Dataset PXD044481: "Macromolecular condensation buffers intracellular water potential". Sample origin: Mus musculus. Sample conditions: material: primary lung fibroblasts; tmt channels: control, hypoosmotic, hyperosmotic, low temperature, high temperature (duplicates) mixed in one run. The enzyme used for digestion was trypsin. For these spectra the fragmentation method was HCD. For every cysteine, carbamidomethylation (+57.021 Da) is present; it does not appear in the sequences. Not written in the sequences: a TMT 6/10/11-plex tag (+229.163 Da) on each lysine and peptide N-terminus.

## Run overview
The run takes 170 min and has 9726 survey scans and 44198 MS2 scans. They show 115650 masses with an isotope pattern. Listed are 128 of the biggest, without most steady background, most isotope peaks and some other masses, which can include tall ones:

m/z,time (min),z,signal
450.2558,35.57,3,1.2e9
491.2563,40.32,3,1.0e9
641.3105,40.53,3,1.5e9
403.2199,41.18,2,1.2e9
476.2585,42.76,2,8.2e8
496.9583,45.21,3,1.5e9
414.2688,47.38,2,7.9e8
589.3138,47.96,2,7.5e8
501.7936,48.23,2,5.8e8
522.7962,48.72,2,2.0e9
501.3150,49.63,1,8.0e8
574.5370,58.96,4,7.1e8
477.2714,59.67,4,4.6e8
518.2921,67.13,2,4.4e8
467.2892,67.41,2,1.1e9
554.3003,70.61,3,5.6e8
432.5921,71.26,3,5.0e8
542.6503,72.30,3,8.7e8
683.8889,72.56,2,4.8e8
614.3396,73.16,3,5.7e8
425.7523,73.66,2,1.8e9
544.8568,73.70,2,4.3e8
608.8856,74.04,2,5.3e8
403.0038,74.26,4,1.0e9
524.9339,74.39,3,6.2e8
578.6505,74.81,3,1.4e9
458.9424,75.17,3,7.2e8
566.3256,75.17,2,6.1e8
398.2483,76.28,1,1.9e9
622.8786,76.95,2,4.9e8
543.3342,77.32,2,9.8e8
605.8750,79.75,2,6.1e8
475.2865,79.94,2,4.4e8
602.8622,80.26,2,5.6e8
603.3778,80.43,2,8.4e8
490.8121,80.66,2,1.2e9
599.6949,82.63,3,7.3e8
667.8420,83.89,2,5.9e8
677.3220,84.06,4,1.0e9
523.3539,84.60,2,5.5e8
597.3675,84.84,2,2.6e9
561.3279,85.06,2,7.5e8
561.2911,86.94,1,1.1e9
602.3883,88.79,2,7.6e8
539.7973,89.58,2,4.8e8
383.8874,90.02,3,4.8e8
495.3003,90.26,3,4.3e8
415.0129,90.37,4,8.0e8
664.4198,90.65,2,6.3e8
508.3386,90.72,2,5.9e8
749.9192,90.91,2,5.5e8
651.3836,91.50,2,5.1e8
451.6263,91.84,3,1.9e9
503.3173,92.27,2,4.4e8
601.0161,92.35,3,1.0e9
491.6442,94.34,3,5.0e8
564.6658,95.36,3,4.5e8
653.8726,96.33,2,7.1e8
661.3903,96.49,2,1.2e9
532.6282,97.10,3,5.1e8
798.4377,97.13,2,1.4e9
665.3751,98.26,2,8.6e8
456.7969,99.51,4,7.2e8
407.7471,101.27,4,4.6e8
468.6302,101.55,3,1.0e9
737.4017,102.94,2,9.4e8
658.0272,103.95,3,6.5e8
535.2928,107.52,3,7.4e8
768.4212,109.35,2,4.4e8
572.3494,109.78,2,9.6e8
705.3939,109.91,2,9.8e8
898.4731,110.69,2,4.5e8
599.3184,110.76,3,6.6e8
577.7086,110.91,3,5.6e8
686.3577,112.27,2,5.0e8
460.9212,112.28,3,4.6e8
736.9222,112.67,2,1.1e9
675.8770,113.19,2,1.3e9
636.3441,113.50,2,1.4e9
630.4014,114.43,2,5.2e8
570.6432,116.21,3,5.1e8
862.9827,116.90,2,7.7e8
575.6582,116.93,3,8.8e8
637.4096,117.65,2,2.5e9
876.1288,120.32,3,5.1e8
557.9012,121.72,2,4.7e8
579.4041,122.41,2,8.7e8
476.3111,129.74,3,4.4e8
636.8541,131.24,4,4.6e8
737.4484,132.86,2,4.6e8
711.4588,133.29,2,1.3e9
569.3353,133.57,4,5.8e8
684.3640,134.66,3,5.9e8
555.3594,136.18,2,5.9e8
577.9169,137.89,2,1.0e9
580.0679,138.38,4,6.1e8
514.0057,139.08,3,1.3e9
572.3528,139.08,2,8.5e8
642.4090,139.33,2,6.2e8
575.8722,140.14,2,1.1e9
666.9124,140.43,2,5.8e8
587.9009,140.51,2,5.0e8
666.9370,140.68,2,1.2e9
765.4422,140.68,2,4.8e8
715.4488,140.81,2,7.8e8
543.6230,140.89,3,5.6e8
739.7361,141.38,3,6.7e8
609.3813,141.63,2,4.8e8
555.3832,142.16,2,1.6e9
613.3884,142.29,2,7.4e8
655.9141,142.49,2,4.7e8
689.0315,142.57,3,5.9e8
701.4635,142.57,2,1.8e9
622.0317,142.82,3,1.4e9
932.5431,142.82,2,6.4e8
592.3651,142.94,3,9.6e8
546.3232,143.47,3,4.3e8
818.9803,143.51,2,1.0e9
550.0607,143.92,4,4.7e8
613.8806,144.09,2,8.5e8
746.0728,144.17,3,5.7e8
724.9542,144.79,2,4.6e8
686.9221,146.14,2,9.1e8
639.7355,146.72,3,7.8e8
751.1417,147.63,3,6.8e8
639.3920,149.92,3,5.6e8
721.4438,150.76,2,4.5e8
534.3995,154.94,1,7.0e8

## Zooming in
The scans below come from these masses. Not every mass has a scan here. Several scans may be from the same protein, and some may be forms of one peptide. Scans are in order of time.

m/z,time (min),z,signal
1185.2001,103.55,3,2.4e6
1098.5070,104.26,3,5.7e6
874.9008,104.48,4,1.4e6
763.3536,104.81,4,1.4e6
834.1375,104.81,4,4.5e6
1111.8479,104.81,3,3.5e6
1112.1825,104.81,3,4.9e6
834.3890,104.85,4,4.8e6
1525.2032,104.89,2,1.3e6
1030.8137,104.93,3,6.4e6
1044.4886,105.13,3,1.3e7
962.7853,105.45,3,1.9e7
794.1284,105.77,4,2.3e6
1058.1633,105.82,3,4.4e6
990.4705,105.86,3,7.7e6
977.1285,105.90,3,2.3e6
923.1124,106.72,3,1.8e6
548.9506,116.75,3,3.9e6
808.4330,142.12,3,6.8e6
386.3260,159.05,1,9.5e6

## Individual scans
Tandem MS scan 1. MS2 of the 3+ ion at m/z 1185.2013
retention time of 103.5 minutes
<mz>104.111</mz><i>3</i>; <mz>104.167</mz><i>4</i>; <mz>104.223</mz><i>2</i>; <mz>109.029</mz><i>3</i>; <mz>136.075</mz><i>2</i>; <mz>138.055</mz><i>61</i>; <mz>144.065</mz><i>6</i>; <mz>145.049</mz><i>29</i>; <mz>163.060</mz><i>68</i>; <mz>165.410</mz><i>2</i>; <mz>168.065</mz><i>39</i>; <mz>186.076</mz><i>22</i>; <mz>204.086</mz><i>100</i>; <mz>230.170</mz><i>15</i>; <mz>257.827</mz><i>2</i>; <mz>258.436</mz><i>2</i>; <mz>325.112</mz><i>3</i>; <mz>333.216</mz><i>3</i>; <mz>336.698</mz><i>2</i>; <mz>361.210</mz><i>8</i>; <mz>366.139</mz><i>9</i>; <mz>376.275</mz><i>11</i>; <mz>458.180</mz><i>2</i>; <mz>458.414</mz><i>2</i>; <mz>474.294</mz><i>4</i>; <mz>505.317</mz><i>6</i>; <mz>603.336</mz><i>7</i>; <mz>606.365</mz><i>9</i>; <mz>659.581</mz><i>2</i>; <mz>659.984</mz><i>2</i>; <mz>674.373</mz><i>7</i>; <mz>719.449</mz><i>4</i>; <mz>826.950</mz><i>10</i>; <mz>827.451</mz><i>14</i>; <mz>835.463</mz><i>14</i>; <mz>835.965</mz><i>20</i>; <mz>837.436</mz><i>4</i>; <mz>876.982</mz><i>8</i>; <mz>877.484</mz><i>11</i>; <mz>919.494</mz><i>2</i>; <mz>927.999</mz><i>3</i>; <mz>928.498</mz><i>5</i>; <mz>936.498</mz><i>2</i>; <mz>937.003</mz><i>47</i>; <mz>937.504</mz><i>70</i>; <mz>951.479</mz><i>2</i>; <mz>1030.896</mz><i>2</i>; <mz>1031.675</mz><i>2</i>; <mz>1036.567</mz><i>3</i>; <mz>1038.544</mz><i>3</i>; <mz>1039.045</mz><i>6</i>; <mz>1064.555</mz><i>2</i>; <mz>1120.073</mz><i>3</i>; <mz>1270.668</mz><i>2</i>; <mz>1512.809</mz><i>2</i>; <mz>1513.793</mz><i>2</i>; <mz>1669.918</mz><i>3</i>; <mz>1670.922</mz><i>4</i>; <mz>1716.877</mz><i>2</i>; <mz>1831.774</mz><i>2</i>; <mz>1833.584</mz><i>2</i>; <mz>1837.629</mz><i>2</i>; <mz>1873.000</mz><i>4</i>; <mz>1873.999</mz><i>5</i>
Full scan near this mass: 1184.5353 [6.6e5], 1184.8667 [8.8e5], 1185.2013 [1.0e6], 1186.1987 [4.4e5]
Proposed sequence: MLEAYNLTEK, glycosylated (about 1882 Da of glycan, composition uncertain), taking the precursor as the M+2 isotope peak - good, 90%
Peak labels:
m/z 376.275: y1
m/z 505.317: y2
m/z 606.365: y3
m/z 719.449: y4
m/z 361.210: b1
m/z 474.294: b2
m/z 603.336: b3
m/z 674.373: b4
m/z 837.436: b5
m/z 951.479: b6
m/z 1064.555: b7
m/z 333.216: a1
m/z 1036.567: a7
m/z 138.055: HexNAc fragment
m/z 144.065: HexNAc fragment
m/z 168.065: HexNAc-2H2O
m/z 186.076: HexNAc-H2O
m/z 204.086: HexNAc
m/z 366.139: HexHexNAc
m/z 835.463: Y0^2
m/z 937.003: Y1^2
m/z 1038.544: Y2^2
m/z 1669.918: Y0
m/z 1873.000: Y1
m/z 136.075: immonium Y
m/z 230.170: intact tag
m/z 835.965: Y0^2 13C
m/z 937.504: Y1^2 13C
m/z 1039.045: Y2^2 13C
m/z 1670.922: Y0 13C
m/z 1873.999: Y1 13C

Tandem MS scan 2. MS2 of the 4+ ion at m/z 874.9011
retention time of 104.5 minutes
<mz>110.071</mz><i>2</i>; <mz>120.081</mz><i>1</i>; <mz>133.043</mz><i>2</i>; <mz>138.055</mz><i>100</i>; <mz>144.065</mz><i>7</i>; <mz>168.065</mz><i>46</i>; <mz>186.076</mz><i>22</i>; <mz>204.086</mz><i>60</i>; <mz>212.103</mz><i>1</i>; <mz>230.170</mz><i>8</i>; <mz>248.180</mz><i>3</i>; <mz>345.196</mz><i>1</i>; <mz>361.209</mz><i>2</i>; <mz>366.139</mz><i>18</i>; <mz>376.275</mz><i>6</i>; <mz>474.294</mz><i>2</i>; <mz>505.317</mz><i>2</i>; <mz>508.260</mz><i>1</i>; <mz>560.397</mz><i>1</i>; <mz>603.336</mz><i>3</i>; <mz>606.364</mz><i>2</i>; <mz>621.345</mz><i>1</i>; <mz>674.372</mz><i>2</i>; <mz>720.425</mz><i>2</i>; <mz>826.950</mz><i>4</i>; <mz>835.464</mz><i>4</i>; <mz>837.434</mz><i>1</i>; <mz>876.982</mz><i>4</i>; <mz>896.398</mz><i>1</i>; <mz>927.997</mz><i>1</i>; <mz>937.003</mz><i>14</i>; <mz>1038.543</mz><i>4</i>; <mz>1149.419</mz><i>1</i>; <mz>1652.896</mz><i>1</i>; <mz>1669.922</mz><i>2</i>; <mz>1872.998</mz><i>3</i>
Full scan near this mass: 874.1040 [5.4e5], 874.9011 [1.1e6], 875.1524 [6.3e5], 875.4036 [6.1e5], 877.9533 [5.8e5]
Proposed sequence: MLEAYN(+1825.66)LTEK isolated at M+1 - good, 90%
Peak labels:
m/z 376.275: y1
m/z 505.317: y2
m/z 606.364: y3
m/z 361.209: b1
m/z 474.294: b2
m/z 603.336: b3
m/z 674.372: b4
m/z 837.434: b5
m/z 138.055: HexNAc fragment
m/z 144.065: HexNAc fragment
m/z 168.065: HexNAc-2H2O
m/z 186.076: HexNAc-H2O
m/z 204.086: HexNAc
m/z 366.139: HexHexNAc
m/z 835.464: Y0^2
m/z 937.003: Y1^2
m/z 1038.543: Y2^2
m/z 1669.922: Y0
m/z 1872.998: Y1
m/z 230.170: intact tag

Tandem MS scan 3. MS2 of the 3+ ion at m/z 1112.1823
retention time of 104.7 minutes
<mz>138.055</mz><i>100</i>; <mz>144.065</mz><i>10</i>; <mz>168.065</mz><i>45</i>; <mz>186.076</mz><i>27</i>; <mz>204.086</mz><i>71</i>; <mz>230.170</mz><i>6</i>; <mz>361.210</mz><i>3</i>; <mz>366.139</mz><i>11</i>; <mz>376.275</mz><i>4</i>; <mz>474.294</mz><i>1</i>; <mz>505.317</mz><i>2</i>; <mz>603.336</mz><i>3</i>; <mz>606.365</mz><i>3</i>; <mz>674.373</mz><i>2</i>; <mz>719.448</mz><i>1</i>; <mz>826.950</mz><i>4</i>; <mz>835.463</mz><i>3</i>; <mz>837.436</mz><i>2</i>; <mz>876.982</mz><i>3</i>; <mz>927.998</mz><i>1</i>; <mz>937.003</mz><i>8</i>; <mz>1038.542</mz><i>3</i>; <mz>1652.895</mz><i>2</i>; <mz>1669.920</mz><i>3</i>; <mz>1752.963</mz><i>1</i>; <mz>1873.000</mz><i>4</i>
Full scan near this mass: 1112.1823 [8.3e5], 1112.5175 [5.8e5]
Proposed sequence: MLEAYN(+1663.61)LTEK isolated at M+1 - good, 90%
Peak labels:
m/z 376.275: y1
m/z 505.317: y2
m/z 606.365: y3
m/z 719.448: y4
m/z 361.210: b1
m/z 474.294: b2
m/z 603.336: b3
m/z 674.373: b4
m/z 837.436: b5
m/z 138.055: HexNAc fragment
m/z 144.065: HexNAc fragment
m/z 168.065: HexNAc-2H2O
m/z 186.076: HexNAc-H2O
m/z 204.086: HexNAc
m/z 366.139: HexHexNAc
m/z 835.463: Y0^2
m/z 937.003: Y1^2
m/z 1038.542: Y2^2
m/z 1669.920: Y0
m/z 1873.000: Y1
m/z 230.170: intact tag

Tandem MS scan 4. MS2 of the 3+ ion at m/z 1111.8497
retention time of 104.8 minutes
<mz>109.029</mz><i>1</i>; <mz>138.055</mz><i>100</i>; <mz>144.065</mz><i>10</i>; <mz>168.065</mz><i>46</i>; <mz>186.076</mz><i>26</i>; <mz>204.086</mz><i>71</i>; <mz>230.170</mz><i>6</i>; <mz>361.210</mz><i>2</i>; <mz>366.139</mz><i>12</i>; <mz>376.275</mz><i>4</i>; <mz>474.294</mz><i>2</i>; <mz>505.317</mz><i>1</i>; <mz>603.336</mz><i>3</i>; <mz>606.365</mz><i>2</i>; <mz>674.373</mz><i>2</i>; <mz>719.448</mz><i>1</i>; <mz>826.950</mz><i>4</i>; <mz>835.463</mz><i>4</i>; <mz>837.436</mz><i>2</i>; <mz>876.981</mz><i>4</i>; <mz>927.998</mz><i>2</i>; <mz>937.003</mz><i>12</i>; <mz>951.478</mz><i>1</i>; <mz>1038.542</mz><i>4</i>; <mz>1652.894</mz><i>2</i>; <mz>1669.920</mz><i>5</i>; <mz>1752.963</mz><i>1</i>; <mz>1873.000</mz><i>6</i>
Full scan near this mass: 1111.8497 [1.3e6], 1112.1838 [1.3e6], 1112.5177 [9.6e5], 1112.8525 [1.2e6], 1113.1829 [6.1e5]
Proposed sequence: MLEAYN(+1663.61)LTEK - good, 90%
Peak labels:
m/z 376.275: y1
m/z 505.317: y2
m/z 606.365: y3
m/z 719.448: y4
m/z 361.210: b1
m/z 474.294: b2
m/z 603.336: b3
m/z 674.373: b4
m/z 837.436: b5
m/z 951.478: b6
m/z 138.055: HexNAc fragment
m/z 144.065: HexNAc fragment
m/z 168.065: HexNAc-2H2O
m/z 186.076: HexNAc-H2O
m/z 204.086: HexNAc
m/z 366.139: HexHexNAc
m/z 835.463: Y0^2
m/z 937.003: Y1^2
m/z 1038.542: Y2^2
m/z 1669.920: Y0
m/z 1873.000: Y1
m/z 230.170: intact tag

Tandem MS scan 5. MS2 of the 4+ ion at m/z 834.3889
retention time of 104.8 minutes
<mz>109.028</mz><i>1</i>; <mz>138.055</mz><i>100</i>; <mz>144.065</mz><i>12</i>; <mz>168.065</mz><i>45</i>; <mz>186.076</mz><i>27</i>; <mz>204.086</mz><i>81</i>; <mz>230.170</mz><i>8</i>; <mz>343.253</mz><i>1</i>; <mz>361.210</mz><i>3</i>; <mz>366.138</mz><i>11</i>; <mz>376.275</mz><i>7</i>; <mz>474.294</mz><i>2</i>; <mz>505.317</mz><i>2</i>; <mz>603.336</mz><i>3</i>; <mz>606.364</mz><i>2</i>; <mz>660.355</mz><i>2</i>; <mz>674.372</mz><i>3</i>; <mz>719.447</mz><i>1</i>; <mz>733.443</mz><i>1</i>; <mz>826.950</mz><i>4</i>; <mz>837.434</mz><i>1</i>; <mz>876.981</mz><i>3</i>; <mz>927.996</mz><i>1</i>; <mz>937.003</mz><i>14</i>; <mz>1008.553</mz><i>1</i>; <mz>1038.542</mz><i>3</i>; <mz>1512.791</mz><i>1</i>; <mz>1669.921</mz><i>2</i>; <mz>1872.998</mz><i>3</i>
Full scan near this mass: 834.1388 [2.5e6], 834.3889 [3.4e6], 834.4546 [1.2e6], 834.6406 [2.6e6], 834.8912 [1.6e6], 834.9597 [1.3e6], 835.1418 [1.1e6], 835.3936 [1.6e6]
Proposed sequence: MLEAYN(+1663.61)LTEK isolated at M+1 - good, 90%
Peak labels:
m/z 376.275: y1
m/z 505.317: y2
m/z 606.364: y3
m/z 719.447: y4
m/z 361.210: b1
m/z 474.294: b2
m/z 603.336: b3
m/z 674.372: b4
m/z 837.434: b5
m/z 138.055: HexNAc fragment
m/z 144.065: HexNAc fragment
m/z 168.065: HexNAc-2H2O
m/z 186.076: HexNAc-H2O
m/z 204.086: HexNAc
m/z 366.138: HexHexNAc
m/z 937.003: Y1^2
m/z 1038.542: Y2^2
m/z 1669.921: Y0
m/z 1872.998: Y1
m/z 230.170: intact tag

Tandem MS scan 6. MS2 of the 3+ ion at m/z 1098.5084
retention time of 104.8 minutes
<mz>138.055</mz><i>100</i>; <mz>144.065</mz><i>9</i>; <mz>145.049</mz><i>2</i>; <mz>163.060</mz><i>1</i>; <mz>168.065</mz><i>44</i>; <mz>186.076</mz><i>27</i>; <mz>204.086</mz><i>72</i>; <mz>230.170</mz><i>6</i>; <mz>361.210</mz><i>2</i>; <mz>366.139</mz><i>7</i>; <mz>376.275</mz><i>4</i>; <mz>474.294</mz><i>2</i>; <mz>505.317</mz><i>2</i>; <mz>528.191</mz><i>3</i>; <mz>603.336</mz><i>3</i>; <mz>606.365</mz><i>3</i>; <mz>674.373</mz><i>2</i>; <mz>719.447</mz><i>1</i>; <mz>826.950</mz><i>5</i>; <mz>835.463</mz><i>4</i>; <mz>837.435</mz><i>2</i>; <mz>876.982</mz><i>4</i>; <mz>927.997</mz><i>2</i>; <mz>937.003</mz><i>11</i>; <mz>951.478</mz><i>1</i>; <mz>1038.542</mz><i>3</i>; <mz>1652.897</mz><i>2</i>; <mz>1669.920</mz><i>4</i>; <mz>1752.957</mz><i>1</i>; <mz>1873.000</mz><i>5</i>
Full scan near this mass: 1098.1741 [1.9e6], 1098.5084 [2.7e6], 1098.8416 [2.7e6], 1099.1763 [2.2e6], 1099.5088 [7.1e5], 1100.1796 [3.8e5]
Proposed sequence: MLEAYN(+1622.58)LTEK isolated at M+1 - good, 90%
Peak labels:
m/z 376.275: y1
m/z 505.317: y2
m/z 606.365: y3
m/z 719.447: y4
m/z 361.210: b1
m/z 474.294: b2
m/z 603.336: b3
m/z 674.373: b4
m/z 837.435: b5
m/z 951.478: b6
m/z 138.055: HexNAc fragment
m/z 144.065: HexNAc fragment
m/z 168.065: HexNAc-2H2O
m/z 186.076: HexNAc-H2O
m/z 204.086: HexNAc
m/z 366.139: HexHexNAc
m/z 528.191: Hex2HexNAc
m/z 835.463: Y0^2
m/z 937.003: Y1^2
m/z 1038.542: Y2^2
m/z 1669.920: Y0
m/z 1873.000: Y1
m/z 230.170: intact tag

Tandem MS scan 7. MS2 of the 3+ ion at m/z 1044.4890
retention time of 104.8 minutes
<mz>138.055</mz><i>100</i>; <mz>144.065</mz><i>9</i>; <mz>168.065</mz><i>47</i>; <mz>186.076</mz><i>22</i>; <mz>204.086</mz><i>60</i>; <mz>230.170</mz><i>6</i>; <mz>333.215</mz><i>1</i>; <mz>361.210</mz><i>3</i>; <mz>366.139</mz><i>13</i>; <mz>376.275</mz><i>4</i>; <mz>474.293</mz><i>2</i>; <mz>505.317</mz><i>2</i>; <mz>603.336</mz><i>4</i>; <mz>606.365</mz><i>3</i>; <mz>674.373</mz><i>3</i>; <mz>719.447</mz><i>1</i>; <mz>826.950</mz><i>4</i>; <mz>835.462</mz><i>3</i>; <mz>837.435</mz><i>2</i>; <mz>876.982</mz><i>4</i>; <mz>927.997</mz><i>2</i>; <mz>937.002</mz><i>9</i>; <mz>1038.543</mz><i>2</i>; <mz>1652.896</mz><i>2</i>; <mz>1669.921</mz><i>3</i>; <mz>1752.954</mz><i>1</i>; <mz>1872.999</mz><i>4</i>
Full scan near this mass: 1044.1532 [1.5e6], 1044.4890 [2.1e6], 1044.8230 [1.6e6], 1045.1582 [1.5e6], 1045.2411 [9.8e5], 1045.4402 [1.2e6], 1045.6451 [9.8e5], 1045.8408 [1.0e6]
Proposed sequence: MLEAYN(+1460.53)LTEK isolated at M+1 - good, 90%
Peak labels:
m/z 376.275: y1
m/z 505.317: y2
m/z 606.365: y3
m/z 719.447: y4
m/z 361.210: b1
m/z 474.293: b2
m/z 603.336: b3
m/z 674.373: b4
m/z 837.435: b5
m/z 333.215: a1
m/z 138.055: HexNAc fragment
m/z 144.065: HexNAc fragment
m/z 168.065: HexNAc-2H2O
m/z 186.076: HexNAc-H2O
m/z 204.086: HexNAc
m/z 366.139: HexHexNAc
m/z 835.462: Y0^2
m/z 937.002: Y1^2
m/z 1038.543: Y2^2
m/z 1669.921: Y0
m/z 1872.999: Y1
m/z 230.170: intact tag

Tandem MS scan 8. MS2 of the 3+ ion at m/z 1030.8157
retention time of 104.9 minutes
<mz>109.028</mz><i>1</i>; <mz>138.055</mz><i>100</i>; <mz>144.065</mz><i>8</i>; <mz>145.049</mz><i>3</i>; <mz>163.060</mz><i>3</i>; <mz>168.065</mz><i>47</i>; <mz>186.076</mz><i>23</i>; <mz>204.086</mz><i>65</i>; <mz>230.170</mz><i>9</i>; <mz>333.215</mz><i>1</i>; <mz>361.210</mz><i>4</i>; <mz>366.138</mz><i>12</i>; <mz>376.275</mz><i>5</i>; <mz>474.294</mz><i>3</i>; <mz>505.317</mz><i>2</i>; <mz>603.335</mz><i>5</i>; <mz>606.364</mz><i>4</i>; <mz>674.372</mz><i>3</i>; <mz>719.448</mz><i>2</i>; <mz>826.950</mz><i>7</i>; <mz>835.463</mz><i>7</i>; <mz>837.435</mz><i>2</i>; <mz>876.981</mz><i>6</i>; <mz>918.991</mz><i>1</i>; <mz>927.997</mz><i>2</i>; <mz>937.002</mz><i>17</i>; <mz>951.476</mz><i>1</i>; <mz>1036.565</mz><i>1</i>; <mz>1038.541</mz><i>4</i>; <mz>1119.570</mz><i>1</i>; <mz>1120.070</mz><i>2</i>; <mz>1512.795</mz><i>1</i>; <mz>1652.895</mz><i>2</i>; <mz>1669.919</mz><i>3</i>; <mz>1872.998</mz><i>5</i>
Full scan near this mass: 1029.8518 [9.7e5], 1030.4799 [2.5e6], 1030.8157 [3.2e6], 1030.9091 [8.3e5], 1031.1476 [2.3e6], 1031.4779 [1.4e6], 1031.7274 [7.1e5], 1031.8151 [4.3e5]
Proposed sequence: MLEAYN(+1419.50)LTEK isolated at M+1 - good, 90%
Peak labels:
m/z 376.275: y1
m/z 505.317: y2
m/z 606.364: y3
m/z 719.448: y4
m/z 361.210: b1
m/z 474.294: b2
m/z 603.335: b3
m/z 674.372: b4
m/z 837.435: b5
m/z 951.476: b6
m/z 333.215: a1
m/z 138.055: HexNAc fragment
m/z 144.065: HexNAc fragment
m/z 168.065: HexNAc-2H2O
m/z 186.076: HexNAc-H2O
m/z 204.086: HexNAc
m/z 366.138: HexHexNAc
m/z 835.463: Y0^2
m/z 937.002: Y1^2
m/z 1038.541: Y2^2
m/z 1119.570: Y3^2
m/z 1669.919: Y0
m/z 1872.998: Y1
m/z 230.170: intact tag
m/z 1120.070: Y3^2 13C

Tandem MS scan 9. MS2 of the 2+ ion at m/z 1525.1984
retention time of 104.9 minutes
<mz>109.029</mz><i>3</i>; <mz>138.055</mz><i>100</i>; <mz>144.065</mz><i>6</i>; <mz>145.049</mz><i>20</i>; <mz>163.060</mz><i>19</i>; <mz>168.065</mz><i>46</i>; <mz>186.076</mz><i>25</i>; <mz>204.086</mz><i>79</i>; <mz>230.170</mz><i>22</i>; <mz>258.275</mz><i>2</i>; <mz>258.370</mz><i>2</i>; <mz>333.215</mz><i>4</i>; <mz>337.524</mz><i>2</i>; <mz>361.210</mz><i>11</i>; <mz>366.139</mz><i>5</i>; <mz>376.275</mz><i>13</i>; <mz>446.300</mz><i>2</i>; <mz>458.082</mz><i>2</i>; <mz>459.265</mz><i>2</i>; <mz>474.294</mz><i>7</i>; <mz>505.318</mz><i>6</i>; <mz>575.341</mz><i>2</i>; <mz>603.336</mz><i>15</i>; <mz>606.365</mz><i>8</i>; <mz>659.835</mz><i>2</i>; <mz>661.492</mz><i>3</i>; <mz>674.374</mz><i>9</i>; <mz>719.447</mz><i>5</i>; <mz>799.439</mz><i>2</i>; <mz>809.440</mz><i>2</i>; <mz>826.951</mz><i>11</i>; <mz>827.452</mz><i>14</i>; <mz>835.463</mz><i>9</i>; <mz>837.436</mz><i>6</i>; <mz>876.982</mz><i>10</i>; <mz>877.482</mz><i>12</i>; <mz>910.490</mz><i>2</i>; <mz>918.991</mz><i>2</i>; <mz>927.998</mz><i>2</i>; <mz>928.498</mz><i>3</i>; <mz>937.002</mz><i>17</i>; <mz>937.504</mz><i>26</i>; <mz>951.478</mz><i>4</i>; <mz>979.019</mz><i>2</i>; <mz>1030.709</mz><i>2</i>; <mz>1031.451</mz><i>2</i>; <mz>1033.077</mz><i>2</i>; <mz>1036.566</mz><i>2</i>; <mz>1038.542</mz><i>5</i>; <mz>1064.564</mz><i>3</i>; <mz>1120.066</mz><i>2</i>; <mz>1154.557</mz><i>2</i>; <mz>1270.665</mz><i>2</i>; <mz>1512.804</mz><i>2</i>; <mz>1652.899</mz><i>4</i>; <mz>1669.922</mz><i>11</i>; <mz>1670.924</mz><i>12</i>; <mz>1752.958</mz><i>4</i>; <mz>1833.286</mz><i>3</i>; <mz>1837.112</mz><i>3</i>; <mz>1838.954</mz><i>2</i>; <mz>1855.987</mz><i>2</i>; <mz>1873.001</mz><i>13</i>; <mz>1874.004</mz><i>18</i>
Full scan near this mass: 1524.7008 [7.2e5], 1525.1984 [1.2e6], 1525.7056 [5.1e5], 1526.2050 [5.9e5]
Proposed sequence: MLEAYN(+1378.48)LTEK isolated at M+1 - good, 90%
Peak labels:
m/z 376.275: y1
m/z 505.318: y2
m/z 606.365: y3
m/z 719.447: y4
m/z 361.210: b1
m/z 474.294: b2
m/z 603.336: b3
m/z 674.374: b4
m/z 837.436: b5
m/z 951.478: b6
m/z 1064.564: b7
m/z 333.215: a1
m/z 446.300: a2
m/z 575.341: a3
m/z 809.440: a5
m/z 1036.566: a7
m/z 138.055: HexNAc fragment
m/z 144.065: HexNAc fragment
m/z 168.065: HexNAc-2H2O
m/z 186.076: HexNAc-H2O
m/z 204.086: HexNAc
m/z 366.139: HexHexNAc
m/z 835.463: Y0^2
m/z 937.002: Y1^2
m/z 1038.542: Y2^2
m/z 1669.922: Y0
m/z 1873.001: Y1
m/z 230.170: intact tag
m/z 937.504: Y1^2 13C
m/z 1670.924: Y0 13C
m/z 1874.004: Y1 13C

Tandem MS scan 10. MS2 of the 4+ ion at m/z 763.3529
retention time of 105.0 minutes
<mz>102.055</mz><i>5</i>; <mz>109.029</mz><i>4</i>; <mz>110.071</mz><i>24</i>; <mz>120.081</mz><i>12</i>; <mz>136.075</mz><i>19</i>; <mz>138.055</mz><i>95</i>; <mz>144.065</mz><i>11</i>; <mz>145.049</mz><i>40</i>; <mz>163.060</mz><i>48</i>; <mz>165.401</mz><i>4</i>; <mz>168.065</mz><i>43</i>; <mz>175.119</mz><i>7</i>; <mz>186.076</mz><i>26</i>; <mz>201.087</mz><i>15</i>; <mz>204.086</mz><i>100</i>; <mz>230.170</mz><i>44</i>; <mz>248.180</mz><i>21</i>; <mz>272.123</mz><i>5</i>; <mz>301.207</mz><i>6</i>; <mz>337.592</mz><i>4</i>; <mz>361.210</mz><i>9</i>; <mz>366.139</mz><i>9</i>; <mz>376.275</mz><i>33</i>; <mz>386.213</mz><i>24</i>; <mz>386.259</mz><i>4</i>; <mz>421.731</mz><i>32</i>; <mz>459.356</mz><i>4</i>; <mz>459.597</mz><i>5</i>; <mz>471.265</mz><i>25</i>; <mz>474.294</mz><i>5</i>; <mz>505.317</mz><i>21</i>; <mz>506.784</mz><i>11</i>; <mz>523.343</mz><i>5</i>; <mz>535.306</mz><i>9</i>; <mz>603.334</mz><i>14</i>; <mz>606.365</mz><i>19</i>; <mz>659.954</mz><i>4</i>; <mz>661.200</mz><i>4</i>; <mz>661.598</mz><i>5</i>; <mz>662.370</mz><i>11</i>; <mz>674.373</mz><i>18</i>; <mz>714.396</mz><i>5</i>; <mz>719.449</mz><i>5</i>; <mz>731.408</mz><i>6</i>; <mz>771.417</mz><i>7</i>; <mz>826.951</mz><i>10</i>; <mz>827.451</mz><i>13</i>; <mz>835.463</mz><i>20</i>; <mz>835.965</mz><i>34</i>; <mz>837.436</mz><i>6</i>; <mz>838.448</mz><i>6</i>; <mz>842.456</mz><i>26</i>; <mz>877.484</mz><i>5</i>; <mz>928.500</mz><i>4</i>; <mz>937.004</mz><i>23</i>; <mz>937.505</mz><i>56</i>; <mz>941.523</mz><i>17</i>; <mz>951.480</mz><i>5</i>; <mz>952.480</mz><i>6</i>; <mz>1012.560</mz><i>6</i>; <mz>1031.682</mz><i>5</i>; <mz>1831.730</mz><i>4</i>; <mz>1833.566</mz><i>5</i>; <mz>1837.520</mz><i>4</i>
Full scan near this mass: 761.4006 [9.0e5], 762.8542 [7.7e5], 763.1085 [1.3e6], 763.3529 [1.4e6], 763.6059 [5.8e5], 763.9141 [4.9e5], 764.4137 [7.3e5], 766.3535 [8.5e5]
Proposed sequence: MLEAYN(+1378.48)LTEK isolated at M+2 - good, 90%
Peak labels:
m/z 376.275: y1
m/z 505.317: y2
m/z 606.365: y3
m/z 719.449: y4
m/z 361.210: b1
m/z 474.294: b2
m/z 603.334: b3
m/z 674.373: b4
m/z 837.436: b5
m/z 951.480: b6
m/z 138.055: HexNAc fragment
m/z 144.065: HexNAc fragment
m/z 168.065: HexNAc-2H2O
m/z 186.076: HexNAc-H2O
m/z 204.086: HexNAc
m/z 366.139: HexHexNAc
m/z 835.463: Y0^2
m/z 937.004: Y1^2
m/z 201.087: int EA
m/z 102.055: immonium E
m/z 136.075: immonium Y
m/z 230.170: intact tag
m/z 835.965: Y0^2 13C
m/z 937.505: Y1^2 13C
m/z 952.480: b6 13C

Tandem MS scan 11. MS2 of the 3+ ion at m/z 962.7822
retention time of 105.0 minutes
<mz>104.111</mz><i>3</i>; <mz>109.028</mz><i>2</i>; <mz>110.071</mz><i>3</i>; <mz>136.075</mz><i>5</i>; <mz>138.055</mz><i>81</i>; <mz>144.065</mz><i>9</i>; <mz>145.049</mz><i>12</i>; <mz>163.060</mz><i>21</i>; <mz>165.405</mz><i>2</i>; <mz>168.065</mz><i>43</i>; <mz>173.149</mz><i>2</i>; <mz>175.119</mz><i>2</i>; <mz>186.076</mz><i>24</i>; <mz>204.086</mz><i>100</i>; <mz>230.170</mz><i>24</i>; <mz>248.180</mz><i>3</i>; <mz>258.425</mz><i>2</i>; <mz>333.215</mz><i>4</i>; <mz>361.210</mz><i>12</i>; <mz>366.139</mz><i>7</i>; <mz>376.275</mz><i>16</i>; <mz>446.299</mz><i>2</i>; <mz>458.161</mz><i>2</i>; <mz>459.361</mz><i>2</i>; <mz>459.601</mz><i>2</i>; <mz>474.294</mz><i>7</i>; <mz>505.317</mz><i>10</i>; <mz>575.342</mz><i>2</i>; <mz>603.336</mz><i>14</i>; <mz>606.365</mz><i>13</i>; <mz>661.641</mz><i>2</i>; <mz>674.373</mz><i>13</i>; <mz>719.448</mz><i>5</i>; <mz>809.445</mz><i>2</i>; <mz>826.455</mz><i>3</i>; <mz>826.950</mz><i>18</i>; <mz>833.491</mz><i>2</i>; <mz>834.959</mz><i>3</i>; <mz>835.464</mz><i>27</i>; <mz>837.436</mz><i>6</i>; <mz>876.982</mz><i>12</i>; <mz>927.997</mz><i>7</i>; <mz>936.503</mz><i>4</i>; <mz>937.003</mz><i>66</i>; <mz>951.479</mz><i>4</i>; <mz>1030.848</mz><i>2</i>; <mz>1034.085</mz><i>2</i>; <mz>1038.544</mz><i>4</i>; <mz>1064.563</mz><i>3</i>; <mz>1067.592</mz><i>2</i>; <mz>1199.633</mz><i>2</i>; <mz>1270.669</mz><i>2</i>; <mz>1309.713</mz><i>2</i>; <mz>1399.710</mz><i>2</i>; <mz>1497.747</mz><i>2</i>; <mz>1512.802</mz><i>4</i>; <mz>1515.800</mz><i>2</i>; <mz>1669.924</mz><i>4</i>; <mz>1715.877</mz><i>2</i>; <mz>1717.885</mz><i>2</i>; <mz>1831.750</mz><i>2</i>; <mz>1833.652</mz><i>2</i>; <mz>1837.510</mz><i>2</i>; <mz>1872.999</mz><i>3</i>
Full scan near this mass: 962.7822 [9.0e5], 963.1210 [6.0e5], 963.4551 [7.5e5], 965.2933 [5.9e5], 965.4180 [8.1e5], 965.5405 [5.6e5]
Proposed sequence: MLEAYN(+1216.42)LTEK - good, 90%
Peak labels:
m/z 376.275: y1
m/z 505.317: y2
m/z 606.365: y3
m/z 719.448: y4
m/z 833.491: y5
m/z 1067.592: y7
m/z 1309.713: y9
m/z 361.210: b1
m/z 474.294: b2
m/z 603.336: b3
m/z 674.373: b4
m/z 837.436: b5
m/z 951.479: b6
m/z 1064.563: b7
m/z 333.215: a1
m/z 446.299: a2
m/z 575.342: a3
m/z 809.445: a5
m/z 138.055: HexNAc fragment
m/z 144.065: HexNAc fragment
m/z 168.065: HexNAc-2H2O
m/z 186.076: HexNAc-H2O
m/z 204.086: HexNAc
m/z 366.139: HexHexNAc
m/z 835.464: Y0^2
m/z 937.003: Y1^2
m/z 1038.544: Y2^2
m/z 1669.924: Y0
m/z 1872.999: Y1
m/z 136.075: immonium Y
m/z 230.170: intact tag

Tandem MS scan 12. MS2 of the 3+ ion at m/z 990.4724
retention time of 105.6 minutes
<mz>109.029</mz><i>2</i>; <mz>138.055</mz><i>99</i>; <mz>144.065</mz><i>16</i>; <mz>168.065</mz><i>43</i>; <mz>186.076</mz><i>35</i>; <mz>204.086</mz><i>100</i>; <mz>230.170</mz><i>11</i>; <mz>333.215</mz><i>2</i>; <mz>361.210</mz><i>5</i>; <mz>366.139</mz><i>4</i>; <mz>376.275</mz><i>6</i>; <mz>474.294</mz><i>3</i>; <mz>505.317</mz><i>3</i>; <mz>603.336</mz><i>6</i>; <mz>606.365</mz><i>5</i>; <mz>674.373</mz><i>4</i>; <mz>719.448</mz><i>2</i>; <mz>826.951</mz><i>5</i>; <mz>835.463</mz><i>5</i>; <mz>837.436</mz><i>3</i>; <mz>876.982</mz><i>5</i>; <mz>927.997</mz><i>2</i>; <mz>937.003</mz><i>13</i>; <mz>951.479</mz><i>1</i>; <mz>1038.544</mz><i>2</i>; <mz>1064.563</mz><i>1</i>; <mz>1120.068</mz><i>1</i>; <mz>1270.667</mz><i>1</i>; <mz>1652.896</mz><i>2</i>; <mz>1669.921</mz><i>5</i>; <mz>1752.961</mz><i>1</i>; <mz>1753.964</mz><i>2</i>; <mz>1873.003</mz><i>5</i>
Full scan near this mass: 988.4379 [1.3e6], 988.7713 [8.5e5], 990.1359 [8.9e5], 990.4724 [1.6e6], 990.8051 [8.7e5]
Proposed sequence: MLEAYN(+1298.48)LTEK isolated at M+1 - good, 90%
Peak labels:
m/z 376.275: y1
m/z 505.317: y2
m/z 606.365: y3
m/z 719.448: y4
m/z 361.210: b1
m/z 474.294: b2
m/z 603.336: b3
m/z 674.373: b4
m/z 837.436: b5
m/z 951.479: b6
m/z 1064.563: b7
m/z 333.215: a1
m/z 138.055: HexNAc fragment
m/z 144.065: HexNAc fragment
m/z 168.065: HexNAc-2H2O
m/z 186.076: HexNAc-H2O
m/z 204.086: HexNAc
m/z 366.139: HexHexNAc
m/z 835.463: Y0^2
m/z 937.003: Y1^2
m/z 1038.544: Y2^2
m/z 1669.921: Y0
m/z 1873.003: Y1
m/z 230.170: intact tag

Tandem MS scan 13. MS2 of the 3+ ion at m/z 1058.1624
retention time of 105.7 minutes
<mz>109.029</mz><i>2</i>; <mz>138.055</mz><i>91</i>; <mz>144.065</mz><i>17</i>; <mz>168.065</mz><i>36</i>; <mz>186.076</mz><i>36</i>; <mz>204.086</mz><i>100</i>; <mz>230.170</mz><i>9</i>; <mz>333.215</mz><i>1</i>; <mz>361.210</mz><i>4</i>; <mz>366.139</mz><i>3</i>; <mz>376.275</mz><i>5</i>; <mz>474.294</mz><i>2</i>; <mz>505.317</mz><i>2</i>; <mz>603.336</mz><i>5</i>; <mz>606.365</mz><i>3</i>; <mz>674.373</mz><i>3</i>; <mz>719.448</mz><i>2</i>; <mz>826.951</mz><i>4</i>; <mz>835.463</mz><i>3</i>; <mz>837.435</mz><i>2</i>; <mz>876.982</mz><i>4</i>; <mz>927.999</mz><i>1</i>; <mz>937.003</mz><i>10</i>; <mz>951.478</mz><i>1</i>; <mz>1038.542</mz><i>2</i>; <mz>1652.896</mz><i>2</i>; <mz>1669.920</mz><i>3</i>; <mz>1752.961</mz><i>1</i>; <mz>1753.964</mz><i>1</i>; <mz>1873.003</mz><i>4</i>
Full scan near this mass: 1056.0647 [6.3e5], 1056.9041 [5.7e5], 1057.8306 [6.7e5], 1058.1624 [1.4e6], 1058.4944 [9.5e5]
Proposed sequence: MLEAYN(+1501.56)LTEK isolated at M+1 - good, 90%
Peak labels:
m/z 376.275: y1
m/z 505.317: y2
m/z 606.365: y3
m/z 719.448: y4
m/z 361.210: b1
m/z 474.294: b2
m/z 603.336: b3
m/z 674.373: b4
m/z 837.435: b5
m/z 951.478: b6
m/z 333.215: a1
m/z 138.055: HexNAc fragment
m/z 144.065: HexNAc fragment
m/z 168.065: HexNAc-2H2O
m/z 186.076: HexNAc-H2O
m/z 204.086: HexNAc
m/z 366.139: HexHexNAc
m/z 835.463: Y0^2
m/z 937.003: Y1^2
m/z 1038.542: Y2^2
m/z 1669.920: Y0
m/z 1873.003: Y1
m/z 230.170: intact tag

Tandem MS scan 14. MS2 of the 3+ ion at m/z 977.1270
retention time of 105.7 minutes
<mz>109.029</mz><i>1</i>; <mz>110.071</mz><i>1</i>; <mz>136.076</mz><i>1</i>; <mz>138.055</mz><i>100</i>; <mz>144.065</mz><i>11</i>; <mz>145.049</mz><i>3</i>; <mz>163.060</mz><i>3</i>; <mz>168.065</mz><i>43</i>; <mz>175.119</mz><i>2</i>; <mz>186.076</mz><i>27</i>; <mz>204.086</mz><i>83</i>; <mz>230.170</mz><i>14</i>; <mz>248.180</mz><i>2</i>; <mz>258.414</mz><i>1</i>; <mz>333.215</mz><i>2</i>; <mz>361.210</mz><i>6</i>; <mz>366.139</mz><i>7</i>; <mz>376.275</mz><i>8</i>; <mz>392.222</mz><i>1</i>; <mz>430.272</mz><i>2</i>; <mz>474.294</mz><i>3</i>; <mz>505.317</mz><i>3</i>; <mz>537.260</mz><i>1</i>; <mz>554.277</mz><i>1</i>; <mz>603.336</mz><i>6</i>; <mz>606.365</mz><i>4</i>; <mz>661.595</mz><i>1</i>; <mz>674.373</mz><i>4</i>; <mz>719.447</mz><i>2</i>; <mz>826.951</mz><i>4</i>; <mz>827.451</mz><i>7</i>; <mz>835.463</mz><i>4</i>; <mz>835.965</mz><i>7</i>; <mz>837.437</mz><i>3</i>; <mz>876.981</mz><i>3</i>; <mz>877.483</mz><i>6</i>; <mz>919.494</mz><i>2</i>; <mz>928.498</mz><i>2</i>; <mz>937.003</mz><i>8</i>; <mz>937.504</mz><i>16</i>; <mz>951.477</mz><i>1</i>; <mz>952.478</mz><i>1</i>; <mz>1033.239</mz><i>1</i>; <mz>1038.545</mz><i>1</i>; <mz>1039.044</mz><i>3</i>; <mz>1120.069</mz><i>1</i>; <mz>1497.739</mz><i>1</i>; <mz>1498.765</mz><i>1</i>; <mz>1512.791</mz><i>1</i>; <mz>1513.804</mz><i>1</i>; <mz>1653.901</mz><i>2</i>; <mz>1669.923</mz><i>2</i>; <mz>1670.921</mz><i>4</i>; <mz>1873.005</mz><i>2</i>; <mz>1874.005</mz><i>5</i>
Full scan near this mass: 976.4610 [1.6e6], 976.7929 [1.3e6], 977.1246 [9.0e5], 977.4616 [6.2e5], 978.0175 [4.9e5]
Proposed sequence: MLEAYN(+1257.45)LTEK isolated at M+2 - good, 90%
Peak labels:
m/z 376.275: y1
m/z 505.317: y2
m/z 606.365: y3
m/z 719.447: y4
m/z 361.210: b1
m/z 474.294: b2
m/z 603.336: b3
m/z 674.373: b4
m/z 837.437: b5
m/z 951.477: b6
m/z 333.215: a1
m/z 138.055: HexNAc fragment
m/z 144.065: HexNAc fragment
m/z 168.065: HexNAc-2H2O
m/z 186.076: HexNAc-H2O
m/z 204.086: HexNAc
m/z 366.139: HexHexNAc
m/z 835.463: Y0^2
m/z 937.003: Y1^2
m/z 1038.545: Y2^2
m/z 1669.923: Y0
m/z 1873.005: Y1
m/z 136.076: immonium Y
m/z 230.170: intact tag
m/z 835.965: Y0^2 13C
m/z 937.504: Y1^2 13C
m/z 952.478: b6 13C
m/z 1039.044: Y2^2 13C
m/z 1670.921: Y0 13C
m/z 1874.005: Y1 13C

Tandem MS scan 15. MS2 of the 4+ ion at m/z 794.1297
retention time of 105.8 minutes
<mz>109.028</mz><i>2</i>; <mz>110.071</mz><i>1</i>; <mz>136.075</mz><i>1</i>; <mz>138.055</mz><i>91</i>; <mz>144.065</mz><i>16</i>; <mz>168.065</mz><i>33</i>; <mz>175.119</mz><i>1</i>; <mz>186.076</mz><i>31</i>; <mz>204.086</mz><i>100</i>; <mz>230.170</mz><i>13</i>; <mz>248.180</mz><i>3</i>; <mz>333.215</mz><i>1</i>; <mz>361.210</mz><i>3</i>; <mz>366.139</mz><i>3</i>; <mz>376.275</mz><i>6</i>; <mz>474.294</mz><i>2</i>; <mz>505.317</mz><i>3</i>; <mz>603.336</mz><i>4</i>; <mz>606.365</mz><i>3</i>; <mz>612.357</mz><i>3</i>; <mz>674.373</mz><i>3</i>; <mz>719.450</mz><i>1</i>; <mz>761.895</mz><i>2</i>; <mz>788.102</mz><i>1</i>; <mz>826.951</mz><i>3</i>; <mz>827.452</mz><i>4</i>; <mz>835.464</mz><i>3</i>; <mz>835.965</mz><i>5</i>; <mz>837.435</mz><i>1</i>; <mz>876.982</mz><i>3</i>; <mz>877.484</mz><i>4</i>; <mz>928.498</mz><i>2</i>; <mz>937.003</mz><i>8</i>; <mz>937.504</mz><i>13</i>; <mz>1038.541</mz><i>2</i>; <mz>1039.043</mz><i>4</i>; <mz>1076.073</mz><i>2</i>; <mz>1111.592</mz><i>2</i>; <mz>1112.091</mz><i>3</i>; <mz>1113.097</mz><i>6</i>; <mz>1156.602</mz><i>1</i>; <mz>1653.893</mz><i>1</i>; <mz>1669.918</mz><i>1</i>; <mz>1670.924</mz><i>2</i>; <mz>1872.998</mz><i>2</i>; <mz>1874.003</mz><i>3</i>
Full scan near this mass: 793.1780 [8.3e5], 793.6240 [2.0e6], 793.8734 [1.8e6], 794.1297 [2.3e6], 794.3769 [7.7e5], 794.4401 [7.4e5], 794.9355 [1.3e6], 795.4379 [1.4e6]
Proposed sequence: MLEAYN(+1501.56)LTEK isolated at M+2 - good, 90%
Peak labels:
m/z 376.275: y1
m/z 505.317: y2
m/z 606.365: y3
m/z 719.450: y4
m/z 361.210: b1
m/z 474.294: b2
m/z 603.336: b3
m/z 674.373: b4
m/z 837.435: b5
m/z 333.215: a1
m/z 138.055: HexNAc fragment
m/z 144.065: HexNAc fragment
m/z 168.065: HexNAc-2H2O
m/z 186.076: HexNAc-H2O
m/z 204.086: HexNAc
m/z 366.139: HexHexNAc
m/z 835.464: Y0^2
m/z 937.003: Y1^2
m/z 1038.541: Y2^2
m/z 1669.918: Y0
m/z 1872.998: Y1
m/z 136.075: immonium Y
m/z 230.170: intact tag
m/z 835.965: Y0^2 13C
m/z 937.504: Y1^2 13C
m/z 1039.043: Y2^2 13C
m/z 1670.924: Y0 13C
m/z 1874.003: Y1 13C

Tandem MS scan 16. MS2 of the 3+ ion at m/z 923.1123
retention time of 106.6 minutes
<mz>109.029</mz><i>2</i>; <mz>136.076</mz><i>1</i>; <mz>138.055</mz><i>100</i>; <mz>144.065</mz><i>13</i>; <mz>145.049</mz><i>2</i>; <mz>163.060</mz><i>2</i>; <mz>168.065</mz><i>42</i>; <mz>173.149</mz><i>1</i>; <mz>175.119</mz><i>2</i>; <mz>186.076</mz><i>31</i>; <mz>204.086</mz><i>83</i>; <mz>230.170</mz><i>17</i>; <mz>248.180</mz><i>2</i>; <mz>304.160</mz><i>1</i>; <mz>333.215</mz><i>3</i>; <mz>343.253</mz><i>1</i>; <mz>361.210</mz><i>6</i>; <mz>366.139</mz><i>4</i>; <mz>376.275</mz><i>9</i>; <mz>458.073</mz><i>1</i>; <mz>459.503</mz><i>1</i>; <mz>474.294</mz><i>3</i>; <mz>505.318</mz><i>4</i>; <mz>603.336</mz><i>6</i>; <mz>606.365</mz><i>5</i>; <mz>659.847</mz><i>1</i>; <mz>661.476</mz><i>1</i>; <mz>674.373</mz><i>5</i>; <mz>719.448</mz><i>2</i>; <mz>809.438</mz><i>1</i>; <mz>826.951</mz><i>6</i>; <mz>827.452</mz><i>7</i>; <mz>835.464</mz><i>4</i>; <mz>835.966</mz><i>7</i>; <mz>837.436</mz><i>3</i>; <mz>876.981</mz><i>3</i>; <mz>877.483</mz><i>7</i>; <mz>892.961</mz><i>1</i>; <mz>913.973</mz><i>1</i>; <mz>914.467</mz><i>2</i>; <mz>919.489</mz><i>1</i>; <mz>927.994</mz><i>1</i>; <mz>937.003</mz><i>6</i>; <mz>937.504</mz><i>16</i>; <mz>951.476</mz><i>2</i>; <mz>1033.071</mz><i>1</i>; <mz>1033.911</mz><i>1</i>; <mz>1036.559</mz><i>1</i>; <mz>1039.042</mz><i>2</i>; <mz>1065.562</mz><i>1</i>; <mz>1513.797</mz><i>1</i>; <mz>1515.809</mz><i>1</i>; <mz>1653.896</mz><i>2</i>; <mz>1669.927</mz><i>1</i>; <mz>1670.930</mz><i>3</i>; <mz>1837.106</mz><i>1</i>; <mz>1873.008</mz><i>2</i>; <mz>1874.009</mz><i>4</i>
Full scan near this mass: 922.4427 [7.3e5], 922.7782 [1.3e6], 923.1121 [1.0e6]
Proposed sequence: MLEAYN(+1095.40)LTEK isolated at M+2 - good, 90%
Peak labels:
m/z 376.275: y1
m/z 505.318: y2
m/z 606.365: y3
m/z 719.448: y4
m/z 361.210: b1
m/z 474.294: b2
m/z 603.336: b3
m/z 674.373: b4
m/z 837.436: b5
m/z 951.476: b6
m/z 333.215: a1
m/z 809.438: a5
m/z 138.055: HexNAc fragment
m/z 144.065: HexNAc fragment
m/z 168.065: HexNAc-2H2O
m/z 186.076: HexNAc-H2O
m/z 204.086: HexNAc
m/z 366.139: HexHexNAc
m/z 835.464: Y0^2
m/z 937.003: Y1^2
m/z 1669.927: Y0
m/z 1873.008: Y1
m/z 136.076: immonium Y
m/z 230.170: intact tag
m/z 835.966: Y0^2 13C
m/z 937.504: Y1^2 13C
m/z 1670.930: Y0 13C
m/z 1874.009: Y1 13C

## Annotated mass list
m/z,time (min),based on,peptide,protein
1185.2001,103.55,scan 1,"MLEAYNLTEK plus an N-glycan near 1882 Da; its composition is open, taking the precursor as the M+2 isotope peak",Col12a1
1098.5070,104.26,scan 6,MLEAYN(+1622.58)LTEK isolated at M+1,Col12a1
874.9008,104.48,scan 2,MLEAYN(+1825.66)LTEK isolated at M+1,Col12a1
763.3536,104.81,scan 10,MLEAYN(+1378.48)LTEK isolated at M+2,Col12a1
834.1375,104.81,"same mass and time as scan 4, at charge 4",MLEAYN(+1663.61)LTEK,Col12a1
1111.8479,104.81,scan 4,MLEAYN(+1663.61)LTEK,Col12a1
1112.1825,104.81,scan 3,MLEAYN(+1663.61)LTEK isolated at M+1,Col12a1
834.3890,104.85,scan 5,MLEAYN(+1663.61)LTEK isolated at M+1,Col12a1
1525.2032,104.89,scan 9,MLEAYN(+1378.48)LTEK isolated at M+1,Col12a1
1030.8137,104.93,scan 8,MLEAYN(+1419.50)LTEK isolated at M+1,Col12a1
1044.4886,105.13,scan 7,MLEAYN(+1460.53)LTEK isolated at M+1,Col12a1
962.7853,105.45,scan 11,MLEAYN(+1216.42)LTEK,Col12a1
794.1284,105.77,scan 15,MLEAYN(+1501.56)LTEK isolated at M+2,Col12a1
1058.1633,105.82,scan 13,MLEAYN(+1501.56)LTEK isolated at M+1,Col12a1
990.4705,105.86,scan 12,MLEAYN(+1298.48)LTEK isolated at M+1,Col12a1
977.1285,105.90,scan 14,MLEAYN(+1257.45)LTEK isolated at M+2,Col12a1
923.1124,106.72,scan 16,MLEAYN(+1095.40)LTEK isolated at M+2,Col12a1
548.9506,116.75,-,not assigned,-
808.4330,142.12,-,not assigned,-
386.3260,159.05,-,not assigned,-